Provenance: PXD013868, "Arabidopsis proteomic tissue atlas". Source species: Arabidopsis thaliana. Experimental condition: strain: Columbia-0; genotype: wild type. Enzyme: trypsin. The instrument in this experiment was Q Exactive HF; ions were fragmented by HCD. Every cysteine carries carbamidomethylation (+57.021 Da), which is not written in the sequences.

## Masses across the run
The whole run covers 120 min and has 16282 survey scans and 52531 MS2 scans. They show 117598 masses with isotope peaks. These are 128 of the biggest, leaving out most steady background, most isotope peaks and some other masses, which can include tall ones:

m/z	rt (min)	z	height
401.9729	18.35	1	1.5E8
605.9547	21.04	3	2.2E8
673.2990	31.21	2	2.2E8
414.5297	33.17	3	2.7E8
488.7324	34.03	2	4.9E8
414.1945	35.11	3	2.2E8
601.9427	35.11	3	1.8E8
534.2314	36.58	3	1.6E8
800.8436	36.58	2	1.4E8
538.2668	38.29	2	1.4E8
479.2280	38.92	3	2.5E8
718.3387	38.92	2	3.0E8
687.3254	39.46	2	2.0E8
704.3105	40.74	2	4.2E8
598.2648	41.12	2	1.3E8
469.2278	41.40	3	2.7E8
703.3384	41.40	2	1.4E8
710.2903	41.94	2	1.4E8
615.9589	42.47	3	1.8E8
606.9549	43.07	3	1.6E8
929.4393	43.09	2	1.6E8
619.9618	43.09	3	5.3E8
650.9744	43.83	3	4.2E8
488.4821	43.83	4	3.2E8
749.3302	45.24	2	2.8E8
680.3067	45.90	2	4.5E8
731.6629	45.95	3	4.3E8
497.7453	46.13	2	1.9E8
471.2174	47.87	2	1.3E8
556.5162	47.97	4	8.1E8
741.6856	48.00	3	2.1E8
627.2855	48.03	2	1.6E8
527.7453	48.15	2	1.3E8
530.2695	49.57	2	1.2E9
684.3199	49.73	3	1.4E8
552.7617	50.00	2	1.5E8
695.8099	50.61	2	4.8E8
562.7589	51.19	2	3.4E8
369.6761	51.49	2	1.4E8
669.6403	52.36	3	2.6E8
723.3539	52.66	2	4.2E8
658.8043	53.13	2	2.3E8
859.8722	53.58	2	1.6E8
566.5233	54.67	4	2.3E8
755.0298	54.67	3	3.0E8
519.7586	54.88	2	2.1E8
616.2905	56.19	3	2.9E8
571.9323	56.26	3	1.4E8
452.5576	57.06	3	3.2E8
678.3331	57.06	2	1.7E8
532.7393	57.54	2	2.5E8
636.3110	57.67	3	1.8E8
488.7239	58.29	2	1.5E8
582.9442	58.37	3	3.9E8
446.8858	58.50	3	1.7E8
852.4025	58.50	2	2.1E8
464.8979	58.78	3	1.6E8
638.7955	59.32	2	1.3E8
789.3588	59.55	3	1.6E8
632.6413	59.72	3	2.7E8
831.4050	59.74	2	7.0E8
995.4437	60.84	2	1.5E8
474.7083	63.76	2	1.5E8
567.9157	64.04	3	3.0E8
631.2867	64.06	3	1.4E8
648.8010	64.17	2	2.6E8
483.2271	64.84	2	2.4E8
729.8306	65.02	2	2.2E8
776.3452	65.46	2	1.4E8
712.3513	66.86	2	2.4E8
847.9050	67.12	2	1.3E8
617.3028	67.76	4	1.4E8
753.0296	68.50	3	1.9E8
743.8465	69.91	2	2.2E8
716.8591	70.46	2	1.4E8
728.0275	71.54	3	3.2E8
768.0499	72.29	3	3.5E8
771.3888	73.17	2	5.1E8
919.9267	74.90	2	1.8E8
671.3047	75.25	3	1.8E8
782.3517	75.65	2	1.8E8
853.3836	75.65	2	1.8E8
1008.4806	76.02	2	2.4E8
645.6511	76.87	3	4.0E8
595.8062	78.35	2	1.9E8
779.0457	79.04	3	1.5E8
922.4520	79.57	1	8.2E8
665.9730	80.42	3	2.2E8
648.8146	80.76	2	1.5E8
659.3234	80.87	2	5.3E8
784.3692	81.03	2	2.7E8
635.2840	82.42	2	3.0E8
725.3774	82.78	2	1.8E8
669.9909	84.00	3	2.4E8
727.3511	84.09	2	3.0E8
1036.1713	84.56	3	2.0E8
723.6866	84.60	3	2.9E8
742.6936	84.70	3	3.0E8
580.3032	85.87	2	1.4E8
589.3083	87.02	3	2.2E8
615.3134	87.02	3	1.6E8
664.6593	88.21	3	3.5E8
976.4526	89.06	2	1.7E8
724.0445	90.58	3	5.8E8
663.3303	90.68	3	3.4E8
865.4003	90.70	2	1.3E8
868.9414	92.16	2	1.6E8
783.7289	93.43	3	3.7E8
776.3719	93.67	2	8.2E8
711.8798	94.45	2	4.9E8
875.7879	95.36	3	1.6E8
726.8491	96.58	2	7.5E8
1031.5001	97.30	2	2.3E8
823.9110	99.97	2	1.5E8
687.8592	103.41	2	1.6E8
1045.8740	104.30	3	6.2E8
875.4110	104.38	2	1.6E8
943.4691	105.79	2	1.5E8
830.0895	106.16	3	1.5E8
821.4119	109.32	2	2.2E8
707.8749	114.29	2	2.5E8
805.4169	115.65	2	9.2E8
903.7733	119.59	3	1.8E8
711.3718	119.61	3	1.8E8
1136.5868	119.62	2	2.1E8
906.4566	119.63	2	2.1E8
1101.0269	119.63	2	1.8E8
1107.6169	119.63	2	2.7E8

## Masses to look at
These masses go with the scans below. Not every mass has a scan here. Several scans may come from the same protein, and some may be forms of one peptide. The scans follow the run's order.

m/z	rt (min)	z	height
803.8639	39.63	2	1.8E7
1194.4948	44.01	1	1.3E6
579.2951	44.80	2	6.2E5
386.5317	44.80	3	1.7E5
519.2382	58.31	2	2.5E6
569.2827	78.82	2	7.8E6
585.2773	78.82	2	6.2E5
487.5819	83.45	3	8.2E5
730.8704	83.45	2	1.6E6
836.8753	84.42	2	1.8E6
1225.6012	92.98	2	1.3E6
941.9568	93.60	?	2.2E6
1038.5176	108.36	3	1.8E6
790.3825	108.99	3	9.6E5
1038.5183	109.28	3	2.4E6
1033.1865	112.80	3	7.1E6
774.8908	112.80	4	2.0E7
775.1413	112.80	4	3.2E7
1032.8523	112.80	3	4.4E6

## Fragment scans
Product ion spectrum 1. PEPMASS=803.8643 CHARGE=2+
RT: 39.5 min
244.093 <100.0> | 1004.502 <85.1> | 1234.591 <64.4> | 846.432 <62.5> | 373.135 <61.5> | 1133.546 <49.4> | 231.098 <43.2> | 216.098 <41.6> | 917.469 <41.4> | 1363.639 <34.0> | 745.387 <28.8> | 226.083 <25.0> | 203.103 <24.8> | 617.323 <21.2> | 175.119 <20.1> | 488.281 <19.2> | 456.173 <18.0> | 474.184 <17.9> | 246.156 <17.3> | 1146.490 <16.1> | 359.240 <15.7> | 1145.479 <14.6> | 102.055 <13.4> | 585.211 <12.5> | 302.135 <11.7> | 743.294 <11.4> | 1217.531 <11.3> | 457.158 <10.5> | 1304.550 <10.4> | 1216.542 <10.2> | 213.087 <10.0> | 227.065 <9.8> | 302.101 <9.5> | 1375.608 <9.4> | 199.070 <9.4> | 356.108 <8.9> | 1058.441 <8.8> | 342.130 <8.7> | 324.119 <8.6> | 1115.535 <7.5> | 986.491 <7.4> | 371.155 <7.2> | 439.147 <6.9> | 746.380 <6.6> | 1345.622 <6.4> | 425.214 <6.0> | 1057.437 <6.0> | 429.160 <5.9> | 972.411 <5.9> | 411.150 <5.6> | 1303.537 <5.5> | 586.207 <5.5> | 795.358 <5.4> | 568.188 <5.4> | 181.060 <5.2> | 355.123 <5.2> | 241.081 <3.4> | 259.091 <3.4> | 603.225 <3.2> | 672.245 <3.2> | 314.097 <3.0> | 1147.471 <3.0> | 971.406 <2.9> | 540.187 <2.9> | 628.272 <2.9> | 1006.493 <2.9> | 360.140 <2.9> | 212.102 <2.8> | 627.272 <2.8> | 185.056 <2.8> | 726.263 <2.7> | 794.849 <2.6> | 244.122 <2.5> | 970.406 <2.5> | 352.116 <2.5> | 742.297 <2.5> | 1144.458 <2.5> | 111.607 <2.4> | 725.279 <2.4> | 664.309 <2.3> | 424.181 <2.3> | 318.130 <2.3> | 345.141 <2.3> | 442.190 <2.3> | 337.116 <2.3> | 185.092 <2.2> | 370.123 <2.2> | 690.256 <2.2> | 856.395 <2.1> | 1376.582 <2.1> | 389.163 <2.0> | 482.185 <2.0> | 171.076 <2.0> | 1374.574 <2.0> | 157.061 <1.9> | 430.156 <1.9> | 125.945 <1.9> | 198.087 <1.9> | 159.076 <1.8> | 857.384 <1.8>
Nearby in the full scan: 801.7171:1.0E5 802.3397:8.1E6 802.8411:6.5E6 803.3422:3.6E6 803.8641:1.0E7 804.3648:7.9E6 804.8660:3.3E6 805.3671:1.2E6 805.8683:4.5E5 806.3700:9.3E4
Assignments:
ion	m/z
y1	175.119
y2	246.156
y3	359.240
y4	488.281
y5	617.323
y6	745.387
y7	846.432
y8	917.469
y9	1004.502
y10	1133.546
y11	1234.591
y12	1363.639
b2	244.093
b3	373.135
b4	474.184
b5	603.225
b6	690.256
y9-H2O	986.491
y10-H2O	1115.535
y12-H2O	1345.622
b2-H2O	226.083
b2-NH3	227.065
b3-H2O	355.123
b3-NH3	356.108
b4-H2O	456.173
b4-NH3	457.158
b5-H2O	585.211
b6-H2O	672.245
a2	216.098
a3	345.141
internal-SA	159.076
internal-EE-H2O	241.081
internal-EE	259.091
internal-TES	318.130
internal-EET-H2O	342.130
internal-EET	360.140
immonium E	102.055
ID: NEETESATQEELAR
How sure: high
Protein: NHL domain-containing protein (EMB1974, F4JD91)
Further peaks fit a co-eluting peptide: TEASASSDIDSDSYR [z=2] - b2 231.098, b3 302.135, b4 389.163, y3 425.214, y5 627.272, y6 742.297, y8 970.406, y9 1057.437

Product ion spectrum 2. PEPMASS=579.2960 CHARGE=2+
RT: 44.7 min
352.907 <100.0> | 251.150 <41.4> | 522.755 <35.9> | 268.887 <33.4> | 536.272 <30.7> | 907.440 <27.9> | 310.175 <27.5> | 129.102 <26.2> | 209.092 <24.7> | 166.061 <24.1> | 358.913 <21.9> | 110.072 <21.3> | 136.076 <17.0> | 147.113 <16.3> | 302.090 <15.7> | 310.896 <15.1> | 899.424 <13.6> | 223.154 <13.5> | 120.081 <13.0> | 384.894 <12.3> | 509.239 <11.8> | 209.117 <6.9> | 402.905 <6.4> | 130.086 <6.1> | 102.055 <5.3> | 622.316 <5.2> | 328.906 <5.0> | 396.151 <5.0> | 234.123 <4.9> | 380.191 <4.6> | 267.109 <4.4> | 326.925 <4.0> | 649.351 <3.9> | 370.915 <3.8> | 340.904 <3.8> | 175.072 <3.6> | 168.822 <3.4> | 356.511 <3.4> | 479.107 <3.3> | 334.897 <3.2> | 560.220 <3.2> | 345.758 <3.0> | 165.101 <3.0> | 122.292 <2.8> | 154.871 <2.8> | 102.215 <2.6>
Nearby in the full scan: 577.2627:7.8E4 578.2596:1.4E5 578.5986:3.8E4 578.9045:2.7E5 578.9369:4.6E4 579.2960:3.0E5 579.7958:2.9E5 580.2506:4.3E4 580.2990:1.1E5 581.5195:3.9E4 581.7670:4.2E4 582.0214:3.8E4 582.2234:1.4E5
Assignments:
ion	m/z
y1	147.113
y2	310.175
y4	536.272
y5	649.351
y7	907.440
y8^2+	522.755
b2	251.150
b3	380.191
b4	509.239
b5	622.316
y1-H2O	129.102
y1-NH3	130.086
a2	223.154
internal-HE	267.109
internal-HEE	396.151
immonium E	102.055
immonium H	110.072
immonium Y	136.076
ID: IHEEIPEYK
How sure: high
Protein: Protein WEAK CHLOROPLAST MOVEMENT UNDER BLUE LIGHT 1 (WEB1, O48724)

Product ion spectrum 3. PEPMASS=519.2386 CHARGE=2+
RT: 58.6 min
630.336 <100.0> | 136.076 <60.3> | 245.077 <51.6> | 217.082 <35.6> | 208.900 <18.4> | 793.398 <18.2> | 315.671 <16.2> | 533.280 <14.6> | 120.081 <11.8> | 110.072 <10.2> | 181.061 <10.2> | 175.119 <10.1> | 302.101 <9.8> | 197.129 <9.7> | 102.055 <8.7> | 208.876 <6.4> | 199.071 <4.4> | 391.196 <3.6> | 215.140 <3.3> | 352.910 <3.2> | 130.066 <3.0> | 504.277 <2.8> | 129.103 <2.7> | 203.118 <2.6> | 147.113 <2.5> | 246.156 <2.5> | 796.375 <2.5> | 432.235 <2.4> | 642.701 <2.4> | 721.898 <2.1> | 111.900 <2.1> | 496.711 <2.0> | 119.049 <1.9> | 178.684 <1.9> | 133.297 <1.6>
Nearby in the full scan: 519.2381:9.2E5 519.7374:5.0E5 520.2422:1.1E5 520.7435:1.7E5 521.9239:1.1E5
Assignments:
ion	m/z
y1	175.119
y2	246.156
y3	432.235
y4	533.280
y5	630.336
y5^2+	315.671
y6	793.398
b2	245.077
a2	217.082
immonium E	102.055
immonium Y	136.076
ID: DEYPTWAR
How sure: high
Protein: Metal transporter Nramp2 (NRAMP2, Q9C6B2) (or a close relative)

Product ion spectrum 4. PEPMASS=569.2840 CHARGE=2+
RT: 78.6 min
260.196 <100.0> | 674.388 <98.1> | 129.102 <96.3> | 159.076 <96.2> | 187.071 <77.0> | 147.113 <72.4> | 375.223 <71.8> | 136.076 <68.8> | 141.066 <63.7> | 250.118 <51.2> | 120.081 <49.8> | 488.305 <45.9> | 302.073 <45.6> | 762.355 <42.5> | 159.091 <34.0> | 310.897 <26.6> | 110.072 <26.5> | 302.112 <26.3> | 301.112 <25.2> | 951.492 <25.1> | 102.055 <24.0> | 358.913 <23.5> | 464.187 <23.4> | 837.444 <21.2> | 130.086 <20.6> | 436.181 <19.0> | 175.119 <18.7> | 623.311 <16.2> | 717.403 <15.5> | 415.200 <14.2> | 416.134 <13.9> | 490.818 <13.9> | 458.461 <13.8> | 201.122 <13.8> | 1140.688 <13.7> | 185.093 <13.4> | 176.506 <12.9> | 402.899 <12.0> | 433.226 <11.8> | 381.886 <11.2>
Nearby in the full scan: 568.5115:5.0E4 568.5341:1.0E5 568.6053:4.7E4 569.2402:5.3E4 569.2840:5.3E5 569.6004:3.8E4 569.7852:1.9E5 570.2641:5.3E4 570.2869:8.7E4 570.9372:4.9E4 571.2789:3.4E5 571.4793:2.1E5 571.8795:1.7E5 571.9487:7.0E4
Assignments:
ion	m/z
y1	147.113
y2	260.196
y3	375.223
y4	488.305
y5	674.388
y6	837.444
y7	951.492
b2	187.071
b3	301.112
y1-H2O	129.102
y1-NH3	130.086
a2	159.076
immonium E	102.055
immonium Y	136.076
immonium W	159.091
ID: GENYWIDIK
How sure: high
Protein: Ribosomal RNA-processing protein 40 (C24_LOCUS8776, A0A5S9X1D0)

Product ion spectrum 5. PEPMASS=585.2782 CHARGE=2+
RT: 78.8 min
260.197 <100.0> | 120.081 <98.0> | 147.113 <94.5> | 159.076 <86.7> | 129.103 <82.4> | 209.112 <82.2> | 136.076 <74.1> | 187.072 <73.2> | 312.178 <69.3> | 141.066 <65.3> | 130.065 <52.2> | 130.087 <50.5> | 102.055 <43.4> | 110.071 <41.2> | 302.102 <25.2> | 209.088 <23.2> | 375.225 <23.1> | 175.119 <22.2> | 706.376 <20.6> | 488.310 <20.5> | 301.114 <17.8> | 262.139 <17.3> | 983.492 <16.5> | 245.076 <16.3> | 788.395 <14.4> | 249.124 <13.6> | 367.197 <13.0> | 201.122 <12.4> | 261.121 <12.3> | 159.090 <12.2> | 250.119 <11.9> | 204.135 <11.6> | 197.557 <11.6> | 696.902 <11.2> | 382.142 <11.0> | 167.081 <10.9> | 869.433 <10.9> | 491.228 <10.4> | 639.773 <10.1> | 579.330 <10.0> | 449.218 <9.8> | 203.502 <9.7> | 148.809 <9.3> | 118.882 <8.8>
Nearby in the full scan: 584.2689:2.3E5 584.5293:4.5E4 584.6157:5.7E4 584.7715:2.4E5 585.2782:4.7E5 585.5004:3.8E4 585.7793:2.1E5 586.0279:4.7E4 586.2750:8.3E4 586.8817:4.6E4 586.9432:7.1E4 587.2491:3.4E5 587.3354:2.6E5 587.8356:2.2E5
Against scan 4, the neutral mass is about 31.99 Da heavier. Shared peaks include scan 4's b2, b3, y1, y2, y3 and y4. Shifted by that mass: that scan's y5 to 706.376, y6 to 869.433, y7 to 983.492.
Assignments:
ion	m/z
y1	147.113
y2	260.197
y3	375.225
y4	488.310
y5	706.376
y6	869.433
y7	983.492
b2	187.072
b3	301.114
y1-H2O	129.103
y1-NH3	130.087
a2	159.076
internal-YW[+31.9898]	382.142
immonium E	102.055
immonium Y	136.076
immonium W	159.090
ID: GENYW[+31.9898]IDIK
How sure: fairly high
Protein: Ribosomal RNA-processing protein 40 (C24_LOCUS8776, A0A5S9X1D0)

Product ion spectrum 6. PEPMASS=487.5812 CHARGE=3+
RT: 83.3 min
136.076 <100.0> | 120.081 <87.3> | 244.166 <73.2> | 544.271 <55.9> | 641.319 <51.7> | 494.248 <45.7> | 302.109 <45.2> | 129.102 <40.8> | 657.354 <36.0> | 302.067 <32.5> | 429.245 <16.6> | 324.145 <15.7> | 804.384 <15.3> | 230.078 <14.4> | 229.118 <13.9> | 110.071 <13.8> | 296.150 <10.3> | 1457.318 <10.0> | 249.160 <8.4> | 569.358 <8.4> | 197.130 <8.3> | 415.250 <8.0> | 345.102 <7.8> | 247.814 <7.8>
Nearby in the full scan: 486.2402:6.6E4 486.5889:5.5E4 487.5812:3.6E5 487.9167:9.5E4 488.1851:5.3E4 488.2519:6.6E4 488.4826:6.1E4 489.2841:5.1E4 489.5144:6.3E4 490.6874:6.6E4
Assignments:
ion	m/z
y2	244.166
y4	429.245
y5	544.271
y6	657.354
b2	324.145
b4	494.248
b5	641.319
b6	804.384
y1-H2O	129.102
a2	296.150
internal-ID	229.118
immonium H	110.071
immonium F	120.081
immonium Y	136.076
ID: HWGIFYIDGQPK
How sure: high
Protein: Glucan endo-1,3-beta-glucosidase 5 (At4g31140, Q9M088)

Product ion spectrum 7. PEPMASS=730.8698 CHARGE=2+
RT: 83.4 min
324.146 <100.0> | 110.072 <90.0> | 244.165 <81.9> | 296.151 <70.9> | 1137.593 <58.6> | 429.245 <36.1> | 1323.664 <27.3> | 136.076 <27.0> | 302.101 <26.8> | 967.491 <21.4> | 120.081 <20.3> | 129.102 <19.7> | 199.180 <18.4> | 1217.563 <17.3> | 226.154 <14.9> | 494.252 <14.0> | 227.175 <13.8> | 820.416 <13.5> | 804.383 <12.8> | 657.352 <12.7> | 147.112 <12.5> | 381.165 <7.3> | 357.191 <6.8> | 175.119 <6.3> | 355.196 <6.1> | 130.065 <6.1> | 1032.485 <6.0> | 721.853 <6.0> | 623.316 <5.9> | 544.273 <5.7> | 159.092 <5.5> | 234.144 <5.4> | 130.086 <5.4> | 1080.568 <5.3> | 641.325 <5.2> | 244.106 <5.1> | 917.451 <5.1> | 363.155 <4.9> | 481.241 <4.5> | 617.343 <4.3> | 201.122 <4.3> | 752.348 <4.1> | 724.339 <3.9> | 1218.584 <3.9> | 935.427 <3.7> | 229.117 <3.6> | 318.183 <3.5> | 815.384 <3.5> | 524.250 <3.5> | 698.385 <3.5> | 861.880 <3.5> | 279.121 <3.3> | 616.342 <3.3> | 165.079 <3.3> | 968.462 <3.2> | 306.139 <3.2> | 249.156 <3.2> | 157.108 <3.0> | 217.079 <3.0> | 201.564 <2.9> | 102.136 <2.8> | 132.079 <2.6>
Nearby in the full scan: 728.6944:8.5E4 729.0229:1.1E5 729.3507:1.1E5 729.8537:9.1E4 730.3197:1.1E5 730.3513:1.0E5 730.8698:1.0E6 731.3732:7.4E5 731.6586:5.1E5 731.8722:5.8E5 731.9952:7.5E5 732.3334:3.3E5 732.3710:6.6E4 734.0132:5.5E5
Same neutral mass as scan 6, at another charge and at about the same time. The peaks in common include scan 6's b2, b4, b5, b6, y2, y4, y5 and y6.
Assignments:
ion	m/z
y1	147.112
y2	244.165
y4	429.245
y5	544.273
y6	657.352
y7	820.416
y8	967.491
y9	1080.568
y10	1137.593
y11	1323.664
b2	324.146
b3	381.165
b4	494.252
b5	641.325
b6	804.383
b7	917.451
b8	1032.485
b10	1217.563
y1-H2O	129.102
y1-NH3	130.086
y2-H2O	226.154
y3-NH3	355.196
b2-H2O	306.139
b3-H2O	363.155
b5-H2O	623.316
a2	296.151
precursor-H2O^2+	721.853
internal-ID-CO	201.122
internal-ID	229.117
internal-WG	244.106
internal-GIF	318.183
internal-WGI	357.191
internal-GIFY	481.241
immonium H	110.072
immonium F	120.081
immonium Y	136.076
immonium W	159.092
ID: HWGIFYIDGQPK
How sure: high
Protein: Glucan endo-1,3-beta-glucosidase 5 (At4g31140, Q9M088)

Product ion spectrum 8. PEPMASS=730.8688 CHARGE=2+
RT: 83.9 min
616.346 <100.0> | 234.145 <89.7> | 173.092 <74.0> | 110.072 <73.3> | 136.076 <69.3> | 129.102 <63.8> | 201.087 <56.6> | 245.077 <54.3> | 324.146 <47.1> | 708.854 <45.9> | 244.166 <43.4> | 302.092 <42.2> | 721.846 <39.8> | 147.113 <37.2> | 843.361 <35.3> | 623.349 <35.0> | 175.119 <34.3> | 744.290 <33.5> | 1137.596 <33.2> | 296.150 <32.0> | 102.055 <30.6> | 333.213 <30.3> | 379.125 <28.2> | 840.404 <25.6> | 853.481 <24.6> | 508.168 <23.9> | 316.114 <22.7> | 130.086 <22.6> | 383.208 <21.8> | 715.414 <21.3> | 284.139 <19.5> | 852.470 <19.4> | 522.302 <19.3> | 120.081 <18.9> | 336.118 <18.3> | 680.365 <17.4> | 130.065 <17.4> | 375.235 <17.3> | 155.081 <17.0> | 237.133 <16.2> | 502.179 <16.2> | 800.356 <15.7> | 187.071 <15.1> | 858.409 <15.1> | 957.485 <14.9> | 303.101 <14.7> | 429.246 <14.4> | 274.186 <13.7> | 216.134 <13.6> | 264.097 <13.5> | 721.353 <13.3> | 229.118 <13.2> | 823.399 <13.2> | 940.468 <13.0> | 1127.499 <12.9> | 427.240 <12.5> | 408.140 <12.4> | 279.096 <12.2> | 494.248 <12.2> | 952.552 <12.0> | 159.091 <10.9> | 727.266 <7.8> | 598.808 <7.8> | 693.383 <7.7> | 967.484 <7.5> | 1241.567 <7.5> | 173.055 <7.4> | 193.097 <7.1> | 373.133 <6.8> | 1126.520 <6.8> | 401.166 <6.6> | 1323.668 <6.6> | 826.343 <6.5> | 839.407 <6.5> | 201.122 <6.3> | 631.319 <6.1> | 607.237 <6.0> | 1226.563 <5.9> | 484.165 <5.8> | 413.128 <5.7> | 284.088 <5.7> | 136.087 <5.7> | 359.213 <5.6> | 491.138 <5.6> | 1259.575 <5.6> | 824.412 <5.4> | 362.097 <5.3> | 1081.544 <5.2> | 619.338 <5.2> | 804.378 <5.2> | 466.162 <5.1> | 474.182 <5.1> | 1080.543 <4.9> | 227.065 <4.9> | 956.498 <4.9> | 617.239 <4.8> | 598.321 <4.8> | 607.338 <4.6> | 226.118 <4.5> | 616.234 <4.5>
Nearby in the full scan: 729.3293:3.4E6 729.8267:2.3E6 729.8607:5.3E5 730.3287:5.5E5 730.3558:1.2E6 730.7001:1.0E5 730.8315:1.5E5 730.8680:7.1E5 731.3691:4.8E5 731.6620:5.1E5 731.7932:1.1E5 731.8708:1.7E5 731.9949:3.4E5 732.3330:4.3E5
The same neutral mass as scan 6, at another charge. Shared peaks include scan 6's b2, b4, b6, y2 and y4.
Assignments:
ion	m/z
y1	147.113
y2	244.166
y4	429.246
y8	967.484
y10	1137.596
y11	1323.668
b2	324.146
b4	494.248
b6	804.378
y1-H2O	129.102
y1-NH3	130.086
a2	296.150
immonium H	110.072
immonium F	120.081
immonium Y	136.076
immonium W	159.091
ID: HWGIFYIDGQPK
How sure: high
Protein: Glucan endo-1,3-beta-glucosidase 5 (At4g31140, Q9M088)

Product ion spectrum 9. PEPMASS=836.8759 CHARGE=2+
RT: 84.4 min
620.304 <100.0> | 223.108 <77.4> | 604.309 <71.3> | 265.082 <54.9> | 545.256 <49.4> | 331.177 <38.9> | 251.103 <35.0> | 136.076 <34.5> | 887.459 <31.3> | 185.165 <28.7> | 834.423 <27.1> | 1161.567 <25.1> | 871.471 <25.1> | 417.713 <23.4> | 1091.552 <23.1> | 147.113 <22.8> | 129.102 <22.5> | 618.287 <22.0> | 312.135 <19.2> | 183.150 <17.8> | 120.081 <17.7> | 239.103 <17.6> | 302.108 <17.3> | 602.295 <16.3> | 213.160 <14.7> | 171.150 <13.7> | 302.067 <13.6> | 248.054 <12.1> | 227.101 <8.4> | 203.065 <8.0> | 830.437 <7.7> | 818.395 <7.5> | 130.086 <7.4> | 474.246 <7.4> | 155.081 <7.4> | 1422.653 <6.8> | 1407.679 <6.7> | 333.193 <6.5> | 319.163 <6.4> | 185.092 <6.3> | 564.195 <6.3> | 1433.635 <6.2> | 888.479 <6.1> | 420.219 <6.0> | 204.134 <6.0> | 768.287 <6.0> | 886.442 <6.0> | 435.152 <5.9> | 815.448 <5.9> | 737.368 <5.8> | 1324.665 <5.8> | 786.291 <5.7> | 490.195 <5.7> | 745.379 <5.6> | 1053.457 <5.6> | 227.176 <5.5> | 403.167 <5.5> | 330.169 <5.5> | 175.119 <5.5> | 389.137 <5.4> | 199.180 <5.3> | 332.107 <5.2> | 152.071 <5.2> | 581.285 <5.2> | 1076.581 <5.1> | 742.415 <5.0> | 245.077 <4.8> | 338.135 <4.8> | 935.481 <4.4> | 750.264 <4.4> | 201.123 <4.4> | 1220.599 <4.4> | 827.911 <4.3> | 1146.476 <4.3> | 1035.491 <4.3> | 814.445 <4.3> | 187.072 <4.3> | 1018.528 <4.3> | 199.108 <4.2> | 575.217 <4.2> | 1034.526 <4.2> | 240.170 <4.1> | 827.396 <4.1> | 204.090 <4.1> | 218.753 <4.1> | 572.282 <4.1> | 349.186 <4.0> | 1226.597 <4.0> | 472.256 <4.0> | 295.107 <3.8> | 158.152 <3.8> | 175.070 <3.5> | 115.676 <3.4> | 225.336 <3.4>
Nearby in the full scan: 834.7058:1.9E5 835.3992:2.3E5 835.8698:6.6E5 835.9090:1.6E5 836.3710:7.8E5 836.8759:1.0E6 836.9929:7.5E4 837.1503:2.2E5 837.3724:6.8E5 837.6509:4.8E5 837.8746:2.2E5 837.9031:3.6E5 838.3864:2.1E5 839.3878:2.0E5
Assignments:
ion	m/z
y1	147.113
y2	349.186
y5	620.304
y7	830.437
y8	887.459
y9	1034.526
y10	1091.552
y11	1220.599
y13	1422.653
b2	251.103
b3	338.135
b7	786.291
b10	1053.457
y1-H2O	129.102
y1-NH3	130.086
y2-H2O	331.177
y5-H2O	602.295
b4-H2O	435.152
b5-H2O	564.195
b7-H2O	768.287
a2	223.108
internal-SDE	332.107
immonium F	120.081
immonium Y	136.076
ID: SYSDEGFGPIPSSW[+15.9949]K
How sure: medium
Runners-up: SYSDEGFGPIP[+15.9949]SSWK (very low)
The site of the modification is ambiguous.
Protein: Subtilisin-like protease SBT1.7 (SBT1.7, O65351), if the peptide is right

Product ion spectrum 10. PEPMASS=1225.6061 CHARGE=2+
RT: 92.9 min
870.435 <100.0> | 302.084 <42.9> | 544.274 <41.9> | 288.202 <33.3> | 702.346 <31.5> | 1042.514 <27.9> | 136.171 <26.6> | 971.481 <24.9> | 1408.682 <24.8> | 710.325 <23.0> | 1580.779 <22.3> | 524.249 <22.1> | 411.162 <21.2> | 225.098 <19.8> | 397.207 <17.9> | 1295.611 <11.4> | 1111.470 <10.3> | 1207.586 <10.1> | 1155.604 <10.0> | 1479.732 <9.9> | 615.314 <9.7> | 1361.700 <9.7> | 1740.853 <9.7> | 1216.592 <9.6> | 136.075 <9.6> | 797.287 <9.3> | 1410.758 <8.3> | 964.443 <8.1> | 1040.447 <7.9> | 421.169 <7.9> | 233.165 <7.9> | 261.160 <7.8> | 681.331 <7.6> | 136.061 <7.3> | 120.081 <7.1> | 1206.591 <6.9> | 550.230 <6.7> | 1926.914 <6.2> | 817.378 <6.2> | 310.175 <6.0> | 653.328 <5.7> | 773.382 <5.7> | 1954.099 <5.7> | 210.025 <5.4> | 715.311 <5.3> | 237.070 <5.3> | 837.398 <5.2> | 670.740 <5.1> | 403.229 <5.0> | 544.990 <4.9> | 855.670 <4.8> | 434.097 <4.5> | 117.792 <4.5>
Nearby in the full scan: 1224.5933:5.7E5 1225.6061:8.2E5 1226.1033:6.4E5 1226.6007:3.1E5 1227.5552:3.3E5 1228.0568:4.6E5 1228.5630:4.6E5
Assignments:
ion	m/z
y2	288.202
y3	403.229
y7	773.382
y8	870.435
y9	971.481
y10	1042.514
y11	1155.604
y14	1410.758
y18	1740.853
b2	225.098
b4	411.162
b5	524.249
b6	710.325
b10	1040.447
b11	1111.470
b13	1295.611
b14	1408.682
b15	1479.732
b16	1580.779
precursor-H2O^2+	1216.592
ID: HSADLWGSADALAIATPPASDDLR
How sure: high
Protein: FACT complex subunit SPT16 (SPT16, O82491)

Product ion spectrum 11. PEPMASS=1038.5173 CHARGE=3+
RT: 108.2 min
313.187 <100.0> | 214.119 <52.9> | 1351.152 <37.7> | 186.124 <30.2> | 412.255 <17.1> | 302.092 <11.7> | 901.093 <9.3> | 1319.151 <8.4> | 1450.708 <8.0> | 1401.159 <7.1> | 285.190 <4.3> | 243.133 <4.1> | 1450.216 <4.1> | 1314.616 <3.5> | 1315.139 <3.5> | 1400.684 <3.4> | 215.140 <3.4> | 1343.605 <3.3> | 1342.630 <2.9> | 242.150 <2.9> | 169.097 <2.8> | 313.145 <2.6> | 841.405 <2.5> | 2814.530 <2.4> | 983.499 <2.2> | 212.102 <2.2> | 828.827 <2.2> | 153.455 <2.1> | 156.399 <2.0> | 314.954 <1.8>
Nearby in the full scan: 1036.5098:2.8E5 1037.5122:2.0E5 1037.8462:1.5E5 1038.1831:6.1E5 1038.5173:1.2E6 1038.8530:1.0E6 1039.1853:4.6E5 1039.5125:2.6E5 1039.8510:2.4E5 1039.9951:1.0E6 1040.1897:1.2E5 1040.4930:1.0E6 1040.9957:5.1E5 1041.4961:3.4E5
Assignments:
ion	m/z
y24^2+	1351.152
y25^2+	1400.684
y26^2+	1450.216
b2	214.119
b3	313.187
b4	412.255
y24-CH4SO^2+	1319.151
y24-NH3^2+	1342.630
a2	186.124
a3	285.190
internal-PN	212.102
internal-LT	215.140
internal-LE	243.133
y26^2+ iso1	1450.708
ID: NVVVPNLESAIDEEKDVTHSALM[+15.9949]DLTEK via the M+1 peak
How sure: low
Protein: FACT complex subunit SPT16 (SPT16, O82491), if the peptide is right

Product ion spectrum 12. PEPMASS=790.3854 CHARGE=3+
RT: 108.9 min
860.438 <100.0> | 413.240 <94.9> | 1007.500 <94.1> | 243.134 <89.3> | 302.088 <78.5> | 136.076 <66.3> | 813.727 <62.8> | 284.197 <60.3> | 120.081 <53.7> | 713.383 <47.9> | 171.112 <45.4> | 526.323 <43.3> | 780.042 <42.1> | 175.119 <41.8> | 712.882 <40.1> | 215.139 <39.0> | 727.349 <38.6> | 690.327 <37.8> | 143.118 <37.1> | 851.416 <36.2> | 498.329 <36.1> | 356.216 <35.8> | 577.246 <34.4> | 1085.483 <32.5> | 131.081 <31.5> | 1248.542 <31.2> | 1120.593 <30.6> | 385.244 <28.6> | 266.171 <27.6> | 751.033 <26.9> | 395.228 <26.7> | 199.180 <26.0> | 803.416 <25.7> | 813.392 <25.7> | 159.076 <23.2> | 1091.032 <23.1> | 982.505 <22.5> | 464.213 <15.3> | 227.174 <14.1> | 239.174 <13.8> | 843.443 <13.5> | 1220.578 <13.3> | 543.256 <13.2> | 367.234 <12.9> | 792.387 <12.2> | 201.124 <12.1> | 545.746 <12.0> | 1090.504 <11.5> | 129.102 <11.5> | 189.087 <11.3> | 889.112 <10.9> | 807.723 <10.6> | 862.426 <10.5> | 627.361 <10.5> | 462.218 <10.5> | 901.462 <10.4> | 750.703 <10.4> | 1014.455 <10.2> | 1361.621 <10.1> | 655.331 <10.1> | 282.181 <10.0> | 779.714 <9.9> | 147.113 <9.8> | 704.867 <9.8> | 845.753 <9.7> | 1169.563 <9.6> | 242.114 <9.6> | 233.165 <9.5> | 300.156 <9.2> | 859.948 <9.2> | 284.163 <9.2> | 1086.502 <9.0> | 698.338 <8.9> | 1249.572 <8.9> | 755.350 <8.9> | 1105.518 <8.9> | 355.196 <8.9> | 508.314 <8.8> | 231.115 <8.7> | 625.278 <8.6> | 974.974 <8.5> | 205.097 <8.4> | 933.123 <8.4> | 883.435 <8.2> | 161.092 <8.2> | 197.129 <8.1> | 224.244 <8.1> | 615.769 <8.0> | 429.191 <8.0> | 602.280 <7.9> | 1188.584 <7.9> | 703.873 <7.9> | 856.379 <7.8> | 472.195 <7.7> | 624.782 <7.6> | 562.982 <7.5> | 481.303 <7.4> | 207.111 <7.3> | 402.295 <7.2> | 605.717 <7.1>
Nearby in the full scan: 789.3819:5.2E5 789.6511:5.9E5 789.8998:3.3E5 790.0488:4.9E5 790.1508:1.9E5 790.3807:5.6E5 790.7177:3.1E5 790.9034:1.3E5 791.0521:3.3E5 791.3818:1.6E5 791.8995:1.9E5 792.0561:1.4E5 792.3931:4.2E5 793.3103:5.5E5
Assignments:
ion	m/z
y1	147.113
y4	462.218
y5	577.246
y6	690.327
y7	803.416
y8	860.438
y9	1007.500
y10	1120.593
y20^2+	1105.518
b2	159.076
b10	1014.455
b11	1085.483
b11^2+	543.256
b12	1248.542
b12^2+	624.782
b13	1361.621
y1-H2O	129.102
y2-NH3	201.124
b12-H2O^2+	615.769
a2	131.081
internal-GLI	284.197
immonium F	120.081
immonium Y	136.076
b12^2+ iso1	625.278
ID: GTPMRPGAMDAYLFGLIDEDAK via the M+1 peak
How sure: high
Protein: Glucan endo-1,3-beta-glucosidase 5 (At4g31140, Q9M088)

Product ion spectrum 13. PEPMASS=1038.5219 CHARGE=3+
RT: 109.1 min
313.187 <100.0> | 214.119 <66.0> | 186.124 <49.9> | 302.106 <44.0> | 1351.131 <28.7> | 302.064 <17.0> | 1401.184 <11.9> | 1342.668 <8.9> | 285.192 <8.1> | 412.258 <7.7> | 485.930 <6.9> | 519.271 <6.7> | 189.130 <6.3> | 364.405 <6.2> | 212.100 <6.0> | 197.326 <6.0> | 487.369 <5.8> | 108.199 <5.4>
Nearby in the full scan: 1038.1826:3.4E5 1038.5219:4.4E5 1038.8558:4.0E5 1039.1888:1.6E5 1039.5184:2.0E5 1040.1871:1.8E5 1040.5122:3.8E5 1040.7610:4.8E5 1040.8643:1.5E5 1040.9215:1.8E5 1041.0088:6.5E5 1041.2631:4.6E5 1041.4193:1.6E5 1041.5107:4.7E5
Assignments:
ion	m/z
y24^2+	1351.131
b2	214.119
b3	313.187
b4	412.258
y12-H2O	1342.668
a2	186.124
a3	285.192
ID: NVVVPNLESAIDEEKDVTHSALM[+15.9949]DLTEK via the M+1 peak
How sure: low
Protein: FACT complex subunit SPT16 (SPT16, O82491), if the peptide is right

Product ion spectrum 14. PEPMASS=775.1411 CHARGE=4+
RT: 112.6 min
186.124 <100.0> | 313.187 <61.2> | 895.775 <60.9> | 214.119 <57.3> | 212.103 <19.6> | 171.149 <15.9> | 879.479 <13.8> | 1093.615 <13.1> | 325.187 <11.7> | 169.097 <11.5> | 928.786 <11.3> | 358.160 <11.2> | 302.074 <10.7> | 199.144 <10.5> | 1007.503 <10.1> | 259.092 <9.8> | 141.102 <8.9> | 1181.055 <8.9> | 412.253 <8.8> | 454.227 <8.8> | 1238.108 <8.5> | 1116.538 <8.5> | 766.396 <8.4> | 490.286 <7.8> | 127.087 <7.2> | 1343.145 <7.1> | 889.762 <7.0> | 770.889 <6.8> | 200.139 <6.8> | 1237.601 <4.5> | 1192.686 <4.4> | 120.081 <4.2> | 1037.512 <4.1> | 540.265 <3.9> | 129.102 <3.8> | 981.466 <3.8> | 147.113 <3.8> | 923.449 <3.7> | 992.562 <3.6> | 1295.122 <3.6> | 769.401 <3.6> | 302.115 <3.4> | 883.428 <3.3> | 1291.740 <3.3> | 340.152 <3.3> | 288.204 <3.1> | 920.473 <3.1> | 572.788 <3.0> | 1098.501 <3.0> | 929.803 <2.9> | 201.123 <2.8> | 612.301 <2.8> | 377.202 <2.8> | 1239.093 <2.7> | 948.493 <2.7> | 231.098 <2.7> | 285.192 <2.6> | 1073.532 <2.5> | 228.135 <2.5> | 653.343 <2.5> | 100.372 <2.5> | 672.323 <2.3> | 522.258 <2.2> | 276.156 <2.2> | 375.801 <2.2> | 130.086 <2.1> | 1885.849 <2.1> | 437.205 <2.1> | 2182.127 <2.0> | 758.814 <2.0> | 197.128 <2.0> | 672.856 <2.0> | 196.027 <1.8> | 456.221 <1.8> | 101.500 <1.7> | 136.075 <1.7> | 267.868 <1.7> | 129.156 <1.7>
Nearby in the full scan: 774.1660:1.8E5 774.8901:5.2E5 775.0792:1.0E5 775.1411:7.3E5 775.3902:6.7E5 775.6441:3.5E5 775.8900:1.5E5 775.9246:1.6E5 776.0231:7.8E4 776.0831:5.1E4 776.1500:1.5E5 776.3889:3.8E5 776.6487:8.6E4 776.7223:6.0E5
Assignments:
ion	m/z
y1	147.113
y2	276.156
y3	377.202
y4	490.286
y8	920.473
y9	1007.503
y10^2+	572.788
y16^2+	923.449
y18^2+	1037.512
y20^2+	1116.538
y21^2+	1181.055
y22^2+	1237.601
y24^2+	1343.145
y24^3+	895.775
y25^3+	928.786
b2	214.119
b3	313.187
b4	412.253
y1-H2O	129.102
y1-NH3	130.086
b23-NH3^2+	1238.108
b24-H2O^2+	1295.122
a2	186.124
a3	285.192
internal-VV-CO	171.149
internal-VP	197.128
internal-VV	199.144
internal-NL-CO	200.139
internal-VT	201.123
internal-PN	212.103
internal-NL	228.135
internal-TE	231.098
internal-EE	259.092
internal-PNL	325.187
internal-IDE-H2O	340.152
internal-IDE	358.160
internal-PNLE	454.227
internal-PNLESA	612.301
ID: NVVVPNLESAIDEEKDVTHSALMDLTEK via the M+1 peak
How sure: high
Protein: FACT complex subunit SPT16 (SPT16, O82491)

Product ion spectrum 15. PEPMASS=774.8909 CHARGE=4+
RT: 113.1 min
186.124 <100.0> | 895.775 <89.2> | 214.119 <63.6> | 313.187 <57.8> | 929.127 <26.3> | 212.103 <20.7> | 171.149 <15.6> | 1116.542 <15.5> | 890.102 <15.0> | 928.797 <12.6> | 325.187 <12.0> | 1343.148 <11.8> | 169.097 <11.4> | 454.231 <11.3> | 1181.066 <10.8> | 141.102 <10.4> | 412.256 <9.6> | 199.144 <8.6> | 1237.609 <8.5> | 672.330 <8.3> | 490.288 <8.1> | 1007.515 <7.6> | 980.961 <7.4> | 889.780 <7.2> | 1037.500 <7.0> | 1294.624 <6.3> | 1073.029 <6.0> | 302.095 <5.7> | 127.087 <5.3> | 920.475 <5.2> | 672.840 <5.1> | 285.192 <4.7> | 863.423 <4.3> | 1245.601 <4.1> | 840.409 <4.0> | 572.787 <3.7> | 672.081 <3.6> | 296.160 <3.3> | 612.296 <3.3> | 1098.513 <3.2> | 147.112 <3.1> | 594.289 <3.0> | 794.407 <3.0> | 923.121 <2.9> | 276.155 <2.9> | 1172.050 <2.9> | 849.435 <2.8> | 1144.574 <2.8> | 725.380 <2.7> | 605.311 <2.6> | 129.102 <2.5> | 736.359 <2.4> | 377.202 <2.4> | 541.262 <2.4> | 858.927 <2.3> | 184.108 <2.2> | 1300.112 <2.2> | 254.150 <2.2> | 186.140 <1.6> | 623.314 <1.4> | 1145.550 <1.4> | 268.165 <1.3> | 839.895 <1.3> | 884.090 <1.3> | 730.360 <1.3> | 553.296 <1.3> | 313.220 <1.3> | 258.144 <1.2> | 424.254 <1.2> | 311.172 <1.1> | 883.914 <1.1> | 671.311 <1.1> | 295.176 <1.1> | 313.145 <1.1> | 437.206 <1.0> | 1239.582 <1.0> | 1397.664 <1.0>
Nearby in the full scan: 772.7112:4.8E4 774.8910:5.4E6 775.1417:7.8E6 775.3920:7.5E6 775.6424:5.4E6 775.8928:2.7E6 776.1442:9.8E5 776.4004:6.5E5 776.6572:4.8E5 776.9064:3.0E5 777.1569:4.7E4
Assignments:
ion	m/z
y1	147.112
y2	276.155
y3	377.202
y4	490.288
y5	605.311
y6	736.359
y7	849.435
y8	920.475
y9	1007.515
y10	1144.574
y10^2+	572.787
y11	1245.601
y11^2+	623.314
y12^2+	672.840
y13^2+	730.360
y14^2+	794.407
y15^2+	858.927
y17^2+	980.961
y18^2+	1037.500
y19^2+	1073.029
y20^2+	1116.542
y21^2+	1181.066
y22^2+	1237.609
y23^2+	1294.624
y23^3+	863.423
y24^2+	1343.148
y24^3+	895.775
y25^3+	928.797
b2	214.119
b3	313.187
b4	412.256
y1-H2O	129.102
y2-H2O	258.144
y21-H2O^2+	1172.050
b3-H2O	295.176
b3-NH3	296.160
a2	186.124
a3	285.192
internal-VV-CO	171.149
internal-PN-CO	184.108
internal-VV	199.144
internal-PN	212.103
internal-VPN	311.172
internal-PNL	325.187
internal-VPNL	424.254
internal-PNLE	454.231
internal-PNLES	541.262
internal-PNLESA	612.296
y25^3+ iso1	929.127
ID: NVVVPNLESAIDEEKDVTHSALMDLTEK
How sure: high
Protein: FACT complex subunit SPT16 (SPT16, O82491)

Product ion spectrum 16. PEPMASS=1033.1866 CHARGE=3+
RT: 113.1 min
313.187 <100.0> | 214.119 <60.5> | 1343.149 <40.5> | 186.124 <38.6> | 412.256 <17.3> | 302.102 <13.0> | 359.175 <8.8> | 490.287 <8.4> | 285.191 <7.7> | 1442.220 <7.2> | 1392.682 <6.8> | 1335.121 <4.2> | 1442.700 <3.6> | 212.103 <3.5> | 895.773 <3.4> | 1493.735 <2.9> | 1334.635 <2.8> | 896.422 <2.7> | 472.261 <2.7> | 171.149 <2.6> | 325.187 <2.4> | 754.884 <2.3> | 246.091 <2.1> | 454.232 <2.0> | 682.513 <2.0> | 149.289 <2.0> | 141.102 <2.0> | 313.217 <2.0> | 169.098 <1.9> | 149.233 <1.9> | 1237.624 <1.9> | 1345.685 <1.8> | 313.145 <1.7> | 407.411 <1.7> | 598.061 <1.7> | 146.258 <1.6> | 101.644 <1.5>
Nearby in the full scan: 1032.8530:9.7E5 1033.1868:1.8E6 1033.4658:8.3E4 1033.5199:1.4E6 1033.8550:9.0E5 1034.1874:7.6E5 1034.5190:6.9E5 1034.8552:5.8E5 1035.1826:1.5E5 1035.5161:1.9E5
Assignments:
ion	m/z
y4	490.287
y24^2+	1343.149
y25^2+	1392.682
y26^2+	1442.220
b2	214.119
b3	313.187
b4	412.256
y24-NH3^2+	1334.635
a2	186.124
a3	285.191
internal-PN	212.103
internal-PNL	325.187
internal-PNLE	454.232
ID: NVVVPNLESAIDEEKDVTHSALMDLTEK via the M+1 peak
How sure: low
Protein: FACT complex subunit SPT16 (SPT16, O82491), if the peptide is right

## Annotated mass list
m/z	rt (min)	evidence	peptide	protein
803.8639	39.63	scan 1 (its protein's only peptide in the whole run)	NEETESATQEELAR	NHL domain-containing protein (F4JD91) (rests on one peptide)
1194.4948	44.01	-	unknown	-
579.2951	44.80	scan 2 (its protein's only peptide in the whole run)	IHEEIPEYK	WEB1 (rests on one peptide)
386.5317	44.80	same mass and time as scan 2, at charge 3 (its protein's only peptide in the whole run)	IHEEIPEYK	WEB1 (rests on one peptide)
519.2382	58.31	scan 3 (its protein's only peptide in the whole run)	DEYPTWAR	NRAMP2 (or a close relative) (rests on one peptide)
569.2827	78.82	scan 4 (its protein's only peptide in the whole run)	GENYWIDIK	Ribosomal RNA-processing protein 40 (A0A5S9X1D0) (rests on one peptide)
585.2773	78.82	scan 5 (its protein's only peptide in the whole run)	GENYW[+31.9898]IDIK	Ribosomal RNA-processing protein 40 (A0A5S9X1D0) (rests on one peptide)
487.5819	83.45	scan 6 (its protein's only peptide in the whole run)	HWGIFYIDGQPK	At4g31140 (rests on one peptide)
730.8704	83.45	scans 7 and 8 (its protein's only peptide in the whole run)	HWGIFYIDGQPK	At4g31140 (rests on one peptide)
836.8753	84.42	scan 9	SYSDEGFGPIPSSW[+15.9949]K (uncertain)	SBT1.7, if the peptide is right
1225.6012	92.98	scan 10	HSADLWGSADALAIATPPASDDLR	SPT16
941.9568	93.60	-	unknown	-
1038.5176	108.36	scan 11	NVVVPNLESAIDEEKDVTHSALM[+15.9949]DLTEK via the M+1 peak (uncertain)	SPT16, if the peptide is right
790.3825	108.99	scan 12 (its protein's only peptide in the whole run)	GTPMRPGAMDAYLFGLIDEDAK via the M+1 peak	At4g31140 (rests on one peptide)
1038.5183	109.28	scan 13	NVVVPNLESAIDEEKDVTHSALM[+15.9949]DLTEK via the M+1 peak (uncertain)	SPT16, if the peptide is right
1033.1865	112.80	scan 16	NVVVPNLESAIDEEKDVTHSALMDLTEK via the M+1 peak (uncertain)	SPT16, if the peptide is right
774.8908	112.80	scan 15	NVVVPNLESAIDEEKDVTHSALMDLTEK	SPT16
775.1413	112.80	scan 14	NVVVPNLESAIDEEKDVTHSALMDLTEK via the M+1 peak	SPT16
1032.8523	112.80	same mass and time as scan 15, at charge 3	NVVVPNLESAIDEEKDVTHSALMDLTEK	SPT16

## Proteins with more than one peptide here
- Scans 6, 7, 8 and 12: 2 peptides of Glucan endo-1,3-beta-glucosidase 5 (At4g31140, Q9M088). These scans cover residues 299-320 and 330-341 of its 484 residues.
- Scans 10, 14 and 15: 2 peptides of FACT complex subunit SPT16 (SPT16, O82491). These scans cover residues 45-68 and 221-248 of its 1074 residues. Scans 11, 13 and 16 may belong here too.